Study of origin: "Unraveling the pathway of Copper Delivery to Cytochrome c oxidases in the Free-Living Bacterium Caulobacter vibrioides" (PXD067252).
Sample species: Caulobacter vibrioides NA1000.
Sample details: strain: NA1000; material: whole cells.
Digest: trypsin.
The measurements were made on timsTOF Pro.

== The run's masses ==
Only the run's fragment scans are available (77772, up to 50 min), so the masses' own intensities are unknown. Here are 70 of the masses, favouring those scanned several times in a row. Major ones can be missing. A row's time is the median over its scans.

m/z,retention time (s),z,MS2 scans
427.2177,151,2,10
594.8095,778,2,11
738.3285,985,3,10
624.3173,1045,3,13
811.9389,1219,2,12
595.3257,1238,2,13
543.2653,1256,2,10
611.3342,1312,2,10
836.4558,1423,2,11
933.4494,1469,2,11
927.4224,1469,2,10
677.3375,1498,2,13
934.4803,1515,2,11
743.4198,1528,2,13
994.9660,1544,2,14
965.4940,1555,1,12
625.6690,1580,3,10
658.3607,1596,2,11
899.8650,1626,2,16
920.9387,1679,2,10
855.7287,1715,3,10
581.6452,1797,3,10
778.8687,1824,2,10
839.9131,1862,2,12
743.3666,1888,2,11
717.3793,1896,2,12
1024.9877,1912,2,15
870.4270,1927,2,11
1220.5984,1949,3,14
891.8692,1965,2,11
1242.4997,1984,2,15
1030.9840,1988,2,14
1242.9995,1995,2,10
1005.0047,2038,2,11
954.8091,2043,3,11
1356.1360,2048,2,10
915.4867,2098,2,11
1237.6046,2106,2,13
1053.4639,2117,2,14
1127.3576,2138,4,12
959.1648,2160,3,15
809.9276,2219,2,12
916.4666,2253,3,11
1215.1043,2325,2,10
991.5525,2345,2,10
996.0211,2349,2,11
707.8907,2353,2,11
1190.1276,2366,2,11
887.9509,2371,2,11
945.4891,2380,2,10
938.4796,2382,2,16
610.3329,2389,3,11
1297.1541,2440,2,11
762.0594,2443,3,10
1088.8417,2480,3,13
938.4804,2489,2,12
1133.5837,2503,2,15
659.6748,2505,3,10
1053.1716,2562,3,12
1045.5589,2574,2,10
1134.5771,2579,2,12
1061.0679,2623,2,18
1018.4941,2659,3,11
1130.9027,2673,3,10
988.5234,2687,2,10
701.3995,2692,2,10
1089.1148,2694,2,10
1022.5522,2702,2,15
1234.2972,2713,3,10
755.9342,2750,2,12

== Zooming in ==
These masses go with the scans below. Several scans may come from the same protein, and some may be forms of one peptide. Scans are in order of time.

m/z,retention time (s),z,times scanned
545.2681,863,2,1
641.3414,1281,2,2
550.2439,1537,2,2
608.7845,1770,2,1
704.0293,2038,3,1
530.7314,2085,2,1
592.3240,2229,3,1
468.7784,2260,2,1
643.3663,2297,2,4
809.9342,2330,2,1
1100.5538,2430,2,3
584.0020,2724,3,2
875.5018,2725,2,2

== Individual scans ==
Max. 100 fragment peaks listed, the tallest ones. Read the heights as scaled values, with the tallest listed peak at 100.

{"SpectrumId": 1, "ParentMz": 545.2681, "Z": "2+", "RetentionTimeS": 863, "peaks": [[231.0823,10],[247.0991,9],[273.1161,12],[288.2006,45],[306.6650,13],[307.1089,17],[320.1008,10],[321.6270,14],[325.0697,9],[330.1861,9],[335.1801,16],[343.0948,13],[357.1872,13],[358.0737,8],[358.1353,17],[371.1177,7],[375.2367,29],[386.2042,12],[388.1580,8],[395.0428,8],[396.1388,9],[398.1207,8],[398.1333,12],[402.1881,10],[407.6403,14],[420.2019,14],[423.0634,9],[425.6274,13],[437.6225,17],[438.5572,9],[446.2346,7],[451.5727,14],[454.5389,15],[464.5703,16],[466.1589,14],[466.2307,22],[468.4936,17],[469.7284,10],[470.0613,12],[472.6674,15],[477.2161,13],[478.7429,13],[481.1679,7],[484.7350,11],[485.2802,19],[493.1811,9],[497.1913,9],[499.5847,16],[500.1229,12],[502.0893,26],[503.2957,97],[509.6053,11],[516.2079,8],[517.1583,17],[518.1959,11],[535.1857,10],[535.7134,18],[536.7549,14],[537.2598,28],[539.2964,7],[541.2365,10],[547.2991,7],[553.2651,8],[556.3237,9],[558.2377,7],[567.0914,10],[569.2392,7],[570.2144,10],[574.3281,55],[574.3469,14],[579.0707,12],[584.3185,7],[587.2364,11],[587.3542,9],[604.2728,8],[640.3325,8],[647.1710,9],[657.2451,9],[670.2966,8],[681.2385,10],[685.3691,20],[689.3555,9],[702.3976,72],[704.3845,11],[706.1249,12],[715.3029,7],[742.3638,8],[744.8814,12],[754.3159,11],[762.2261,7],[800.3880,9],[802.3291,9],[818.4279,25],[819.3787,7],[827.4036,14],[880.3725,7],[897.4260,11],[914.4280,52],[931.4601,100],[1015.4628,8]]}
Annotation:
288.2006,y2
375.2367,y3
503.2957,y4
574.3281,y5
702.3976,y6
931.4601,y8
466.2307,y8++
273.1161,b3
516.2079,b5
587.2364,b6
715.3029,b7
802.3291,b8
485.2802,y4-H2O
556.3237,y5-H2O
685.3691,y6-NH3
800.3880,y7-NH3
914.4280,y8-NH3
371.1177,b4-NH3
569.2392,b6-H2O
570.2144,b6-NH3
536.7549,p-NH3++
358.1353,internal NDQ
Matches:
* SANDQAQSLR, 99%
Source protein: Methyl-accepting chemotaxis protein (CCNA_01465, A0A0H3C800)

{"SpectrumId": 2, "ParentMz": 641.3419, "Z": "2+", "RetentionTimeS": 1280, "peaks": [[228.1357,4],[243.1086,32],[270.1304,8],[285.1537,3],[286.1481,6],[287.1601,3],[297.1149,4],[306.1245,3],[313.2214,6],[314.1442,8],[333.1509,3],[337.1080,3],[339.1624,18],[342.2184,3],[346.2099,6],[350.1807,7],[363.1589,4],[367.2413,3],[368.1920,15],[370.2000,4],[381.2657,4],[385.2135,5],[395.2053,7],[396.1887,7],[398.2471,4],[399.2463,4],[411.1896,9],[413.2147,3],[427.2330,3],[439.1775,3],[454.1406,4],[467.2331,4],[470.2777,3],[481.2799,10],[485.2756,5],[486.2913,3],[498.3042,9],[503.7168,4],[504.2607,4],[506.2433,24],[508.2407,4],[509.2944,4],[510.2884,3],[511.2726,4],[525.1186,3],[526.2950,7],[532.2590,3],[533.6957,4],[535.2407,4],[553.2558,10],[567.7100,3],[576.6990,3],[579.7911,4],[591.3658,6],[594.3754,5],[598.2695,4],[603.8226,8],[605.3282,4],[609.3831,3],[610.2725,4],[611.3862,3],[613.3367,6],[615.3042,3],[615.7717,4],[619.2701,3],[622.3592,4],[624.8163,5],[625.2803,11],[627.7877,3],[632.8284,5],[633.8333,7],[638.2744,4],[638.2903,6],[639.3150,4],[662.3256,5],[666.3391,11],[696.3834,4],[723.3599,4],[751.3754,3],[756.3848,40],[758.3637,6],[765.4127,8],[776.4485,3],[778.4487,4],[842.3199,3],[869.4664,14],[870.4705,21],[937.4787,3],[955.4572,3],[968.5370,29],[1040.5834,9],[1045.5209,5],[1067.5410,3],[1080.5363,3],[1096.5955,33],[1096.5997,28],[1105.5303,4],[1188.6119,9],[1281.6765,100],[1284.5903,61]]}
Annotation:
346.2099,y4
506.2433,y5
756.3848,y7
869.4664,y8
968.5370,y9
1096.5955,y11
243.1086,b3
314.1442,b4
413.2147,b5
526.2950,b6
776.4485,b8
504.2607,b10++
297.1149,b4-NH3
395.2053,b5-H2O
396.1887,b5-NH3
622.3592,b7-NH3
498.3042,a6
632.8284,p-NH3++
1281.6765,p
228.1357,internal GAV
Matches:
* GQGAVLIHC[Carbamidomethyl]AAGK, 99%
Source protein: Protein tyrosine phosphatase (CCNA_03050, A0A0H3CC46)

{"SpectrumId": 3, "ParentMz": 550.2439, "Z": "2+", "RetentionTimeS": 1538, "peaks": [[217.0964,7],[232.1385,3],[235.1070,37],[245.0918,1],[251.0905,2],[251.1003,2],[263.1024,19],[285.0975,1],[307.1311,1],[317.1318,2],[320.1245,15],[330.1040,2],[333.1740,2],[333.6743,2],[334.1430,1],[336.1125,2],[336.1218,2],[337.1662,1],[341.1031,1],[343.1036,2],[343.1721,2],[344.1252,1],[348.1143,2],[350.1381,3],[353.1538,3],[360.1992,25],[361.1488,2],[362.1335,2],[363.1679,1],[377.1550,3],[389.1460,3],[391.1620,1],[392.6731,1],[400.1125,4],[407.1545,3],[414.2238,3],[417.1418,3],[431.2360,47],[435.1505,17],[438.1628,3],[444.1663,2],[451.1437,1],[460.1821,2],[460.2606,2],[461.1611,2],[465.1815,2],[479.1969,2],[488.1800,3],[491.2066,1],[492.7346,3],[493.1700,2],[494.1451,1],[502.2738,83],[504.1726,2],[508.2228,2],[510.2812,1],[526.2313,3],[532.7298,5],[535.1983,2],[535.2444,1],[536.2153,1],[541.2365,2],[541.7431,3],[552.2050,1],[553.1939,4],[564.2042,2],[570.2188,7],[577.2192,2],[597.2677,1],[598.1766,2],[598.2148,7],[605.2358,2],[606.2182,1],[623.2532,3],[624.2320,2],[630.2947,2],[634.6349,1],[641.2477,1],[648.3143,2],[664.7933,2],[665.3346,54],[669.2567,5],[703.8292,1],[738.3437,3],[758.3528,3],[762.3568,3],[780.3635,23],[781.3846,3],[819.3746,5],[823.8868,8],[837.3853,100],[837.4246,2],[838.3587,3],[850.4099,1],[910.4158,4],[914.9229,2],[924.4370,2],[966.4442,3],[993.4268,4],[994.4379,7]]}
Annotation:
232.1385,y2
360.1992,y4
431.2360,y5
502.2738,y6
665.3346,y7
333.1740,y7++
780.3635,y8
837.3853,y9
492.7346,y10++
263.1024,b2
320.1245,b3
435.1505,b4
598.2148,b5
669.2567,b6
343.1721,y4-NH3
648.3143,y7-NH3
762.3568,y8-H2O
819.3746,y9-H2O
966.4442,y10-H2O
245.0918,b2-H2O
417.1418,b4-H2O
235.1070,a2
407.1545,a4
570.2188,a5
541.2365,p-H2O++
336.1218,internal GDY
363.1679,internal YAAG
541.7431,p-H2O++ 13C
Matches:
* DFGDYAAGAGR, 99%
Source protein: Protein tyrosine phosphatase (CCNA_03050, A0A0H3CC46)

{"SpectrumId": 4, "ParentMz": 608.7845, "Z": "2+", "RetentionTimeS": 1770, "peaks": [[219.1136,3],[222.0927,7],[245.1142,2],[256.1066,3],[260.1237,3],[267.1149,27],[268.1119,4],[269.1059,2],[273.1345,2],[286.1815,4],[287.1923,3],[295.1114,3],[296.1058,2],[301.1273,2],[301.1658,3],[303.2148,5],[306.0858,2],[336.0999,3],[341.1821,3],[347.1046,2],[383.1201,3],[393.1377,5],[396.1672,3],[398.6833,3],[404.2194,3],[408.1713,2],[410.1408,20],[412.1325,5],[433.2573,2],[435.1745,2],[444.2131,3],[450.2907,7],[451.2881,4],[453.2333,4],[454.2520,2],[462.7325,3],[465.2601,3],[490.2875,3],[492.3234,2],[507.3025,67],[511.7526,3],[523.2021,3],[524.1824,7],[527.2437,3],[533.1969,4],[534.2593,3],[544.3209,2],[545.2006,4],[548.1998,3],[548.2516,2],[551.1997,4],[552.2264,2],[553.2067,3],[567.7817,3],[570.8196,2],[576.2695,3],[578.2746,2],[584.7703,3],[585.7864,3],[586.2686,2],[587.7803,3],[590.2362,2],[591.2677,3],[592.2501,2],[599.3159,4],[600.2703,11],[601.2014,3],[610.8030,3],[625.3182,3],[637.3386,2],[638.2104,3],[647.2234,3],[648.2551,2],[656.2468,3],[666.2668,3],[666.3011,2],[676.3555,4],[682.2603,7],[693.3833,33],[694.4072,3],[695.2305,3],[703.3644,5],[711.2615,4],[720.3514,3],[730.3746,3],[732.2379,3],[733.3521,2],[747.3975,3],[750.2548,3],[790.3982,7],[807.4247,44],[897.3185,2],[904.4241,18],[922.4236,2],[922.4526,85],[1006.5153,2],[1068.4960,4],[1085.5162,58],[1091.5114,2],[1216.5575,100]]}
Annotation:
303.2148,y2
507.3025,y4
693.3833,y5
807.4247,y6
404.2194,y6++
922.4526,y7
1085.5162,y8
295.1114,b2
410.1408,b3
524.1824,b4
433.2573,y3-NH3
676.3555,y5-NH3
790.3982,y6-NH3
1068.4960,y8-NH3
534.2593,y8-H2O++
750.2548,b6-NH3
897.3185,b7-NH3
267.1149,a2
600.2703,p-NH3++
1216.5575,p
273.1345,internal NW-CO
301.1273,internal NW
393.1377,internal YDN
Matches:
* MYDNWGFKR, 99%
Source protein: Bacterioferritin (CCNA_03371, A0A0H3CC54)

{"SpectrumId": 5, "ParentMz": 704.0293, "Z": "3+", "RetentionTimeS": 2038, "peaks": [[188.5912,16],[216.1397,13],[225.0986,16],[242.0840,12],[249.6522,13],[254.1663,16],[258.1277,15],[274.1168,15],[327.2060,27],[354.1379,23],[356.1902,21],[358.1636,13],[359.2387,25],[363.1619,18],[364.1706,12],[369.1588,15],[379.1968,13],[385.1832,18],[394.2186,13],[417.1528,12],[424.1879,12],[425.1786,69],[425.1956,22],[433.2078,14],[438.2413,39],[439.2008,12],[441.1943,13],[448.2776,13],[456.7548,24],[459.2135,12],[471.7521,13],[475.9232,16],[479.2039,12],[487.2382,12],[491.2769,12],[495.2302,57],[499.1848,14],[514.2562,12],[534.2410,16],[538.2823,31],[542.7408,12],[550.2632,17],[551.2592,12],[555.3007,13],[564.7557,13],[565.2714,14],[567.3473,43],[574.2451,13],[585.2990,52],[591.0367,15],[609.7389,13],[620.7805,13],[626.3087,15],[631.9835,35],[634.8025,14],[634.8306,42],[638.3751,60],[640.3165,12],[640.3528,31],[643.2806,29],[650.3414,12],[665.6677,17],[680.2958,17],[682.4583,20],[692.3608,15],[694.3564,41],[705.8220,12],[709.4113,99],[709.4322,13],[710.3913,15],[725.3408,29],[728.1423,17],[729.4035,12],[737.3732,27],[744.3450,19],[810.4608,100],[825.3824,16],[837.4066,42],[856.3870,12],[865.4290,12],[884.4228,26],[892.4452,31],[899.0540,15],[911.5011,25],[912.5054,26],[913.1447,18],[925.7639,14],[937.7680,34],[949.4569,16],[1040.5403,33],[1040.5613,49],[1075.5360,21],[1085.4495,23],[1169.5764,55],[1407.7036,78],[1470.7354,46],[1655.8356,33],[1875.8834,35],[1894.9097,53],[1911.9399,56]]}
Annotation:
359.2387,y3
567.3473,y5
638.3751,y6
709.4113,y7
810.4608,y8
911.5011,y9
1040.5403,y10
1169.5764,y11
585.2990,y11++
634.8306,y12++
1470.7354,y14
1655.8356,y16
892.4452,y17++
1911.9399,y18
327.2060,b3
640.3528,b6
626.3087,y12-NH3++
1894.9097,y18-NH3
438.2413,b4-NH3
694.3564,b7-NH3
825.3824,b8-NH3
358.1636,internal VEE
385.1832,internal QNAA
912.5054,y9 13C
Matches:
* VVQQNAAMVEETTAAAHALR, 99%
Source protein: Methyl-accepting chemotaxis protein (CCNA_01465, A0A0H3C800)

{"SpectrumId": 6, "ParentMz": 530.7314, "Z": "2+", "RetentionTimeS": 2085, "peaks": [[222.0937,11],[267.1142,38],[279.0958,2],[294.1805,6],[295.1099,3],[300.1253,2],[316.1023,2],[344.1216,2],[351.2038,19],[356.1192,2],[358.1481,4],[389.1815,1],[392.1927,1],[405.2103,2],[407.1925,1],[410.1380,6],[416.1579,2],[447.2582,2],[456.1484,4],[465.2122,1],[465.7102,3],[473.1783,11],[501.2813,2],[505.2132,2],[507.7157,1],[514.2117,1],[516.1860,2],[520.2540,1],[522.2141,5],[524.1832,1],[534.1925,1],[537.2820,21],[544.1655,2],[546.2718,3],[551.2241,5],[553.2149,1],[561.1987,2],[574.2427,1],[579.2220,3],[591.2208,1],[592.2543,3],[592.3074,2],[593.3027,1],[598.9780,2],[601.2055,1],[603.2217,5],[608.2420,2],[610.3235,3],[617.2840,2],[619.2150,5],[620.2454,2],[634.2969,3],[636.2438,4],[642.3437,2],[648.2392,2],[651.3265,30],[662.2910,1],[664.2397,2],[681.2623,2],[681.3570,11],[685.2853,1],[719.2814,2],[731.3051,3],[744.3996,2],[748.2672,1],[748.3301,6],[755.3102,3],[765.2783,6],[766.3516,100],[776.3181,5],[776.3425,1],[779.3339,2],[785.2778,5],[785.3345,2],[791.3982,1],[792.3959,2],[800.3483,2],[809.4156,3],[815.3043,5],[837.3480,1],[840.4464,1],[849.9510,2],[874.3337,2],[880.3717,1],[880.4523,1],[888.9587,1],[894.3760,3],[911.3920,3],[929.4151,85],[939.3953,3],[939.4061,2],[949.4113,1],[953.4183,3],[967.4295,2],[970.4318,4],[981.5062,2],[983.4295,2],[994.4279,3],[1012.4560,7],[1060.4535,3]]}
Against scan 4, this peptide measures about 156.11 Da lighter. Shared peaks include scan 4's b2, b3 and b4. Moved by the same mass: that scan's y4 to 351.2038 (y3 here), y5 to 537.2820 (y4 here), y6 to 651.3265 (y5 here), y7 to 766.3516 (y6 here), y8 to 929.4151 (y7 here).
Annotation:
294.1805,y2
351.2038,y3
537.2820,y4
651.3265,y5
766.3516,y6
929.4151,y7
465.2122,y7++
295.1099,b2
410.1380,b3
524.1832,b4
520.2540,y4-NH3
634.2969,y5-NH3
748.3301,y6-H2O
911.3920,y7-H2O
267.1142,a2
522.2141,p-NH3++
1060.4535,p
279.0958,internal YD
358.1481,internal NWG
416.1579,internal DNW
473.1783,internal DNWG
579.2220,internal YDNW
Matches:
* MYDNWGFK, 99%
Source protein: Bacterioferritin (CCNA_03371, A0A0H3CC54)

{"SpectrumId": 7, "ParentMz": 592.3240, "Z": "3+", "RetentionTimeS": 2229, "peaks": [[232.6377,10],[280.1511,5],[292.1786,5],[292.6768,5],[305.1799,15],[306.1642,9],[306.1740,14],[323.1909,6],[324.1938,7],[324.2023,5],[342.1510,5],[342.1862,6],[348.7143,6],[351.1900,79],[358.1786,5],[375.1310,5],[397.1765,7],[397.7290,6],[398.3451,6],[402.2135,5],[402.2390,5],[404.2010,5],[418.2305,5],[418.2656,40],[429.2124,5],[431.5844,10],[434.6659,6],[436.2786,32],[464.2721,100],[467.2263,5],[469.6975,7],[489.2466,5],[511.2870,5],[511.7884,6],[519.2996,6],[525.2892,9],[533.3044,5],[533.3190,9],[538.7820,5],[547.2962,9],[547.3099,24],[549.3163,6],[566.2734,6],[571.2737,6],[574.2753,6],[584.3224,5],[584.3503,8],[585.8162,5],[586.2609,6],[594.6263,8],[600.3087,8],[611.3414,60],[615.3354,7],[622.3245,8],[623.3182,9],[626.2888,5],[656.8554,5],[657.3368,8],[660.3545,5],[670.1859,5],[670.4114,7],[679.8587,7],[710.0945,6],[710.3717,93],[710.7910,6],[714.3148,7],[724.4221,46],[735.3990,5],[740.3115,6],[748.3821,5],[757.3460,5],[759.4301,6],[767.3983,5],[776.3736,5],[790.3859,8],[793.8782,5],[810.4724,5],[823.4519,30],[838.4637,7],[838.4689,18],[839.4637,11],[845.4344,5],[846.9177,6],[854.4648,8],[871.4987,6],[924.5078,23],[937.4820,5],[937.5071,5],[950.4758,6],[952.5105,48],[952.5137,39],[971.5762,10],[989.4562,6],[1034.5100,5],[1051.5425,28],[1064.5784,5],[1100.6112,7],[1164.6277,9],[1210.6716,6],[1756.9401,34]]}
Annotation:
305.1799,y3
418.2656,y4
547.3099,y5
710.3717,y6
823.4519,y7
937.5071,y8
1051.5425,y9
1164.6277,y10
351.1900,b3
464.2721,b4
232.6377,b4++
611.3414,b5
306.1740,b5++
724.4221,b6
838.4689,b7
952.5105,b8
533.3044,b9++
1034.5100,y9-NH3
323.1909,a3
436.2786,a4
810.4724,a7
489.2466,internal FLNN
Matches:
* RGHIFLNNIYELTGK, 99%
Source protein: Protein tyrosine phosphatase (CCNA_03050, A0A0H3CC46)

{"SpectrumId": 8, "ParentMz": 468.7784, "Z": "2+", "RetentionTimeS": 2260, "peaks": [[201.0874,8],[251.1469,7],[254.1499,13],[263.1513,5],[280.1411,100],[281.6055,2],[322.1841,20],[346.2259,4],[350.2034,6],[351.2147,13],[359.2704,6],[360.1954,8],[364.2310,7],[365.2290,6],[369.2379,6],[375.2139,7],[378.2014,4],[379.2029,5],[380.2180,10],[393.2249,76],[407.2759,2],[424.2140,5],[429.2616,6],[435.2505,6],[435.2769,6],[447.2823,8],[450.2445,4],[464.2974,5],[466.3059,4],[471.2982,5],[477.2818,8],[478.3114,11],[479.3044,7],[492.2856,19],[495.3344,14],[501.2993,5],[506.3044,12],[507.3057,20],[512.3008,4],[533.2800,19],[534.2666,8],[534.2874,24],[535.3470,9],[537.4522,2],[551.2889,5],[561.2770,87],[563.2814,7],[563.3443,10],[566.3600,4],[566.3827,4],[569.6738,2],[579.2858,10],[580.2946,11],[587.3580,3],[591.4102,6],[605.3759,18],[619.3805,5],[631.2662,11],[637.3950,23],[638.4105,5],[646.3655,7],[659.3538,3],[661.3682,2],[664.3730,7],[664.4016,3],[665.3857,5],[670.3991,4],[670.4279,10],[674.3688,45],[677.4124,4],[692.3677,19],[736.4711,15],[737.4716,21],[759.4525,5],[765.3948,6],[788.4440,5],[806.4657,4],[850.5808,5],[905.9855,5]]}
Annotation:
495.3344,y4
566.3600,y5
637.3950,y6
736.4711,y7
201.0874,b2
579.2858,b6
692.3677,b7
424.2140,b5-H2O
561.2770,b6-H2O
674.3688,b7-H2O
551.2889,a6
664.3730,a7
280.1411,internal AAH
322.1841,internal AHI
364.2310,internal HIL
393.2249,internal AAHI
Matches:
* EAVAAHILL, 99%
Source protein: Protein tyrosine phosphatase (CCNA_03050, A0A0H3CC46)

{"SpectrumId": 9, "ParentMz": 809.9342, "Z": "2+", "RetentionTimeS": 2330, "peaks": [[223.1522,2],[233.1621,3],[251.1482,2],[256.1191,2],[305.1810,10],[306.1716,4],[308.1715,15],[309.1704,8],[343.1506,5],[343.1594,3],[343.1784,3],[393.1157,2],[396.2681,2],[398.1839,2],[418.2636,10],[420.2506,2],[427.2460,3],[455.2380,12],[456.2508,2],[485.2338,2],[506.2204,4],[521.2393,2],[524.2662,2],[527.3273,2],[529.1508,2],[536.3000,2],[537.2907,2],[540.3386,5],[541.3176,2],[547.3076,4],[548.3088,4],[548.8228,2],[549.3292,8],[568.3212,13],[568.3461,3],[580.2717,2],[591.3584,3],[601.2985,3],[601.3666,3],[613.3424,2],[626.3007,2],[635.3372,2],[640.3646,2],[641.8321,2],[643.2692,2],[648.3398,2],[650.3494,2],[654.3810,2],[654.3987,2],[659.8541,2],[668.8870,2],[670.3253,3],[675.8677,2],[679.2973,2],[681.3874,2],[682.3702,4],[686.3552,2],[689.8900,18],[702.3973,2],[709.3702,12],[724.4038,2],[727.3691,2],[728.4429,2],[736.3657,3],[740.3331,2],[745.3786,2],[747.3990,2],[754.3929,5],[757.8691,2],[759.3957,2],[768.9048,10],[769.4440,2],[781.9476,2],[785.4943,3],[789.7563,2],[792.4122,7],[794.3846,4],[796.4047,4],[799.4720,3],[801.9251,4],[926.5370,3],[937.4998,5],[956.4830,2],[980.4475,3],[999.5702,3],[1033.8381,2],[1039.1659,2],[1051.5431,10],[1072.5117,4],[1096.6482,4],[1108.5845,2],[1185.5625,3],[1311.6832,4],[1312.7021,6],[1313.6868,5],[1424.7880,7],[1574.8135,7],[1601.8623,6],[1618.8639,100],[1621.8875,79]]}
Against scan 7, the neutral mass is about 156.10 Da lighter. Recurring here: scan 7's y3, y4, y5, y8 and y9. Shifted by that mass: that scan's b4 to 308.1715 (b3 here), b5 to 455.2380 (b4 here), b6 to 568.3212 (b5 here), b7 to 682.3702 (b6 here), b8 to 796.4047 (b7 here).
Annotation:
305.1810,y3
418.2636,y4
547.3076,y5
937.4998,y8
1051.5431,y9
1311.6832,y11
1424.7880,y12
308.1715,b3
455.2380,b4
568.3212,b5
682.3702,b6
796.4047,b7
601.2985,b10++
427.2460,a4
1618.8639,p
Matches:
* GHIFLNNIYELTGK, 99%
Source protein: Protein tyrosine phosphatase (CCNA_03050, A0A0H3CC46)

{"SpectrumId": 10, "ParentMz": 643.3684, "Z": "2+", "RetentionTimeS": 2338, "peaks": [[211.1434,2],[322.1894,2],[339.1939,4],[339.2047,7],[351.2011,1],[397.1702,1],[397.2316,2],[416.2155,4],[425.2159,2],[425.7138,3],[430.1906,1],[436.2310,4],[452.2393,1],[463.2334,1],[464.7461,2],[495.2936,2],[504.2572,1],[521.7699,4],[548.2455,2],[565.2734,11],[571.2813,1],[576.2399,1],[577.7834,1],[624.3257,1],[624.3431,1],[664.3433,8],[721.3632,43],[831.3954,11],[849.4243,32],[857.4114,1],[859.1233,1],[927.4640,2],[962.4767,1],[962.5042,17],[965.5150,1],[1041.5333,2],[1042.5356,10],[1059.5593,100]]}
Annotation:
322.1894,y2
436.2310,y3
565.2734,y4
664.3433,y5
721.3632,y6
849.4243,y7
425.2159,y7++
962.5042,y8
1059.5593,y9
548.2455,y4-NH3
1042.5356,y9-NH3
521.7699,y9-NH3++
211.1434,internal IP
339.2047,internal PLQ
495.2936,internal PLQGV
Matches:
* LIPLQGVENFR, 99%
Source protein: Protein tyrosine phosphatase (CCNA_03050, A0A0H3CC46)

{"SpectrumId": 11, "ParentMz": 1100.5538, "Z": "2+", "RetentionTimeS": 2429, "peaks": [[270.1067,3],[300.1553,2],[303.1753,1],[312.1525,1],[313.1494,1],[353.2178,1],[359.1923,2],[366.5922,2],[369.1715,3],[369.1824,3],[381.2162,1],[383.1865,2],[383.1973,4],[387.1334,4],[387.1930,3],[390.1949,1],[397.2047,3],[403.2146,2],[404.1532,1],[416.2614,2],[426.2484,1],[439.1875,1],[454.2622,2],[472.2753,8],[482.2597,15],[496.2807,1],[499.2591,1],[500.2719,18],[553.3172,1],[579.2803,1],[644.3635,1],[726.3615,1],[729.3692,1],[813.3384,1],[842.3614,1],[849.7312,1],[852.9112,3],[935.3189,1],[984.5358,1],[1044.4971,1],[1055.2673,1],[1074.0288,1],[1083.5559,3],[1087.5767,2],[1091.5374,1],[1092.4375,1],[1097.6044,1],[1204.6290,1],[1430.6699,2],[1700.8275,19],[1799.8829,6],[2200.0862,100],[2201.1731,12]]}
Annotation:
303.1753,y3
416.2614,y4
644.3635,y6
1087.5767,y10
1700.8275,y15
1799.8829,y16
300.1553,b3
500.2719,b5
726.3615,b7
729.3692,y13-NH3++
383.1973,b4-H2O
482.2597,b5-H2O
472.2753,a5
1091.5374,p-H2O++
2200.0862,p
387.1334,internal PEC[Carbamidomethyl]
Matches:
* IGETVPEC[Carbamidomethyl]LNSDLQVELAGR, 90%
Source protein: Bacterioferritin (CCNA_03371, A0A0H3CC54)

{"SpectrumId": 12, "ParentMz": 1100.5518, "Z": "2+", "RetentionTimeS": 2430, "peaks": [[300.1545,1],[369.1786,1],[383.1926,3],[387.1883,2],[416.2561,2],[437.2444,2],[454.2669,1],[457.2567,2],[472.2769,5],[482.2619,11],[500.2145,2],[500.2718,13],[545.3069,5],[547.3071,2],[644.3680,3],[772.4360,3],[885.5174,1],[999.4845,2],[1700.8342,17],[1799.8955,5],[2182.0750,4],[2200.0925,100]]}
The same precursor as scan 11 and at about the same time. Recurring here: scan 11's b3, b5, y4, y6, y15 and y16.
Annotation:
416.2561,y4
545.3069,y5
644.3680,y6
772.4360,y7
885.5174,y8
1700.8342,y15
1799.8955,y16
300.1545,b3
500.2718,b5
999.4845,b9
383.1926,b4-H2O
482.2619,b5-H2O
472.2769,a5
2200.0925,p
387.1883,internal GETV
500.2145,internal PEC[Carbamidomethyl]L
Matches:
* IGETVPEC[Carbamidomethyl]LNSDLQVELAGR, 90%
Source protein: Bacterioferritin (CCNA_03371, A0A0H3CC54)

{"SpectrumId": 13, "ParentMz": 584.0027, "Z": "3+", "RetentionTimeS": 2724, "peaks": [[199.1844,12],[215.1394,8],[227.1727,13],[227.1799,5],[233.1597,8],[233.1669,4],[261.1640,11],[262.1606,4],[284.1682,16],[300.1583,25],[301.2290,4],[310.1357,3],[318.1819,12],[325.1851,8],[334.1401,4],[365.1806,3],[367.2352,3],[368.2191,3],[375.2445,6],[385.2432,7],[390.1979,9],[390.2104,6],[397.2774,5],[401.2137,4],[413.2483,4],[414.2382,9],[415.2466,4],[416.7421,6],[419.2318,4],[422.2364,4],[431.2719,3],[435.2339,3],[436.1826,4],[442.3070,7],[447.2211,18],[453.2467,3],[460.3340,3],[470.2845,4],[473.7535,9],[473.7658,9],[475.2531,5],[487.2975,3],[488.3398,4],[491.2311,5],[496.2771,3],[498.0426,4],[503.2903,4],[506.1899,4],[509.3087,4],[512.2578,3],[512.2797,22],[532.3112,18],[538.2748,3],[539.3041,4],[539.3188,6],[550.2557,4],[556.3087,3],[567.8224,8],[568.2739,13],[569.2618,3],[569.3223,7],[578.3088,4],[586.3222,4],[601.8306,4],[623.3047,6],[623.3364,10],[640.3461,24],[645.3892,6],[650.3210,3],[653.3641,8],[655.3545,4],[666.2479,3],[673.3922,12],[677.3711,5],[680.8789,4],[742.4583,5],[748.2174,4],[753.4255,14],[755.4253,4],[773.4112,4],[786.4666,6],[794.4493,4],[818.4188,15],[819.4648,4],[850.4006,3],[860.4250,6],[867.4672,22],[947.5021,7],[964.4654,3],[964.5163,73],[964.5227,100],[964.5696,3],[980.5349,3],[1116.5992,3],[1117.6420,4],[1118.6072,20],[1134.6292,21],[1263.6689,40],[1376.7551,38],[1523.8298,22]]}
Annotation:
284.1682,y2
512.2797,y4
640.3461,y5
753.4255,y6
867.4672,y7
964.5227,y8
539.3041,y9++
1134.6292,y10
567.8224,y10++
1263.6689,y11
1376.7551,y12
1523.8298,y13
227.1727,b2
673.3922,b6
786.4666,b7
623.3047,y5-NH3
947.5021,y8-NH3
473.7535,y8-H2O++
1116.5992,y10-H2O
623.3364,y11-H2O++
980.5349,b9-NH3
199.1844,a2
325.1851,internal LPN
447.2211,internal FLEG
453.2467,internal PNLQ
503.2903,internal LFLE
568.2739,internal PNLQD
Matches:
* ILFLEGLPNLQDLHK, 99%
Source protein: Bacterioferritin (CCNA_03371, A0A0H3CC54)

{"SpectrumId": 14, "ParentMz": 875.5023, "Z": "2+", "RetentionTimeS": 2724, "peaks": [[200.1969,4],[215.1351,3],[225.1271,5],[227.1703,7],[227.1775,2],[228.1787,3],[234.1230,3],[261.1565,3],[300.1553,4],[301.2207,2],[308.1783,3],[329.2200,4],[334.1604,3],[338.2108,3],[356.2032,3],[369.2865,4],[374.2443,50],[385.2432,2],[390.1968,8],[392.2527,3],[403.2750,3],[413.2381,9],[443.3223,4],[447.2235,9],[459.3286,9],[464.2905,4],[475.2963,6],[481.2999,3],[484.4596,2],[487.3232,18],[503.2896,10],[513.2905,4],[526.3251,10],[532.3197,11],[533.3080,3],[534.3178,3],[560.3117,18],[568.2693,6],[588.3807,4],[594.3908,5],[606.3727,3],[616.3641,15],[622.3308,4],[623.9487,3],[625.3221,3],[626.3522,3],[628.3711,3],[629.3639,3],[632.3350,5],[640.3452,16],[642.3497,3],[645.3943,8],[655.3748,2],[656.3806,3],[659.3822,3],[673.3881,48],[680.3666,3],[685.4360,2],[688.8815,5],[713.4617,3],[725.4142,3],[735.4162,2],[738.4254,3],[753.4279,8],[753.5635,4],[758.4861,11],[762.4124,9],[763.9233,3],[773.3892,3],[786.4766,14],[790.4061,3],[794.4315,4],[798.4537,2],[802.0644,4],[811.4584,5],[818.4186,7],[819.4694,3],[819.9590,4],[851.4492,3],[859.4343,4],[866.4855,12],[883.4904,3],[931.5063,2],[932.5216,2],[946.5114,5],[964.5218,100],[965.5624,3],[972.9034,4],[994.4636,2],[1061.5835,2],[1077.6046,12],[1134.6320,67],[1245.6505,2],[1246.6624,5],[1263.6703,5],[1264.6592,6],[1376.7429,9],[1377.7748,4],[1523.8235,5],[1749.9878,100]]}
The same neutral mass as scan 13, in a different charge state and at about the same time. Shared peaks include that scan's b7, y5, y6, y8, y10, y11, y12 and y13.
Annotation:
640.3452,y5
753.4279,y6
964.5218,y8
1077.6046,y9
1134.6320,y10
1263.6703,y11
632.3350,y11++
1376.7429,y12
688.8815,y12++
1523.8235,y13
762.4124,y13++
227.1775,b2
374.2443,b3
487.3232,b4
616.3641,b5
673.3881,b6
786.4766,b7
622.3308,y5-H2O
735.4162,y6-H2O
946.5114,y8-H2O
1245.6505,y11-H2O
1246.6624,y11-NH3
680.3666,y12-NH3++
655.3748,b6-H2O
645.3943,a6
758.4861,a7
866.4855,p-H2O++
1749.9878,p
300.1553,internal LEG
413.2381,internal LEGL
447.2235,internal FLEG
503.2896,internal LFLE
568.2693,internal PNLQD
Matches:
* ILFLEGLPNLQDLHK, 99%
Source protein: Bacterioferritin (CCNA_03371, A0A0H3CC54)

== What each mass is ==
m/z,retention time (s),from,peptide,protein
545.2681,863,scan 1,SANDQAQSLR,Methyl-accepting chemotaxis protein (A0A0H3C800)
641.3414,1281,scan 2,GQGAVLIHC[Carbamidomethyl]AAGK,Protein tyrosine phosphatase (A0A0H3CC46)
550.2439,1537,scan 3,DFGDYAAGAGR,Protein tyrosine phosphatase (A0A0H3CC46)
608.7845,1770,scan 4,MYDNWGFKR,Bacterioferritin (A0A0H3CC54)
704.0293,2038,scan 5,VVQQNAAMVEETTAAAHALR,Methyl-accepting chemotaxis protein (A0A0H3C800)
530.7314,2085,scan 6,MYDNWGFK,Bacterioferritin (A0A0H3CC54)
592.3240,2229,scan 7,RGHIFLNNIYELTGK,Protein tyrosine phosphatase (A0A0H3CC46)
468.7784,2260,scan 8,EAVAAHILL,Protein tyrosine phosphatase (A0A0H3CC46)
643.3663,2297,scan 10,LIPLQGVENFR,Protein tyrosine phosphatase (A0A0H3CC46)
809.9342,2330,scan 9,GHIFLNNIYELTGK,Protein tyrosine phosphatase (A0A0H3CC46)
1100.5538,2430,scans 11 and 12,IGETVPEC[Carbamidomethyl]LNSDLQVELAGR,Bacterioferritin (A0A0H3CC54)
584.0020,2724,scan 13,ILFLEGLPNLQDLHK,Bacterioferritin (A0A0H3CC54)
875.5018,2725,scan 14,ILFLEGLPNLQDLHK,Bacterioferritin (A0A0H3CC54)

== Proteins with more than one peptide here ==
- Scans 1 and 5: 2 peptides of Methyl-accepting chemotaxis protein (CCNA_01465, A0A0H3C800). These scans cover residues 464-473 and 485-504 of its 531 residues.
- Scans 2, 3, 7, 8, 9 and 10: 6 peptides of Protein tyrosine phosphatase (CCNA_03050, A0A0H3CC46). These scans cover residues 4-25, 138-150, 187-201 and 249-257 of its 257 residues.
- Scans 4, 6, 11, 12, 13 and 14: 4 peptides of Bacterioferritin (CCNA_03371, A0A0H3CC54). These scans cover residues 31-39, 62-76 and 79-98 of its 159 residues.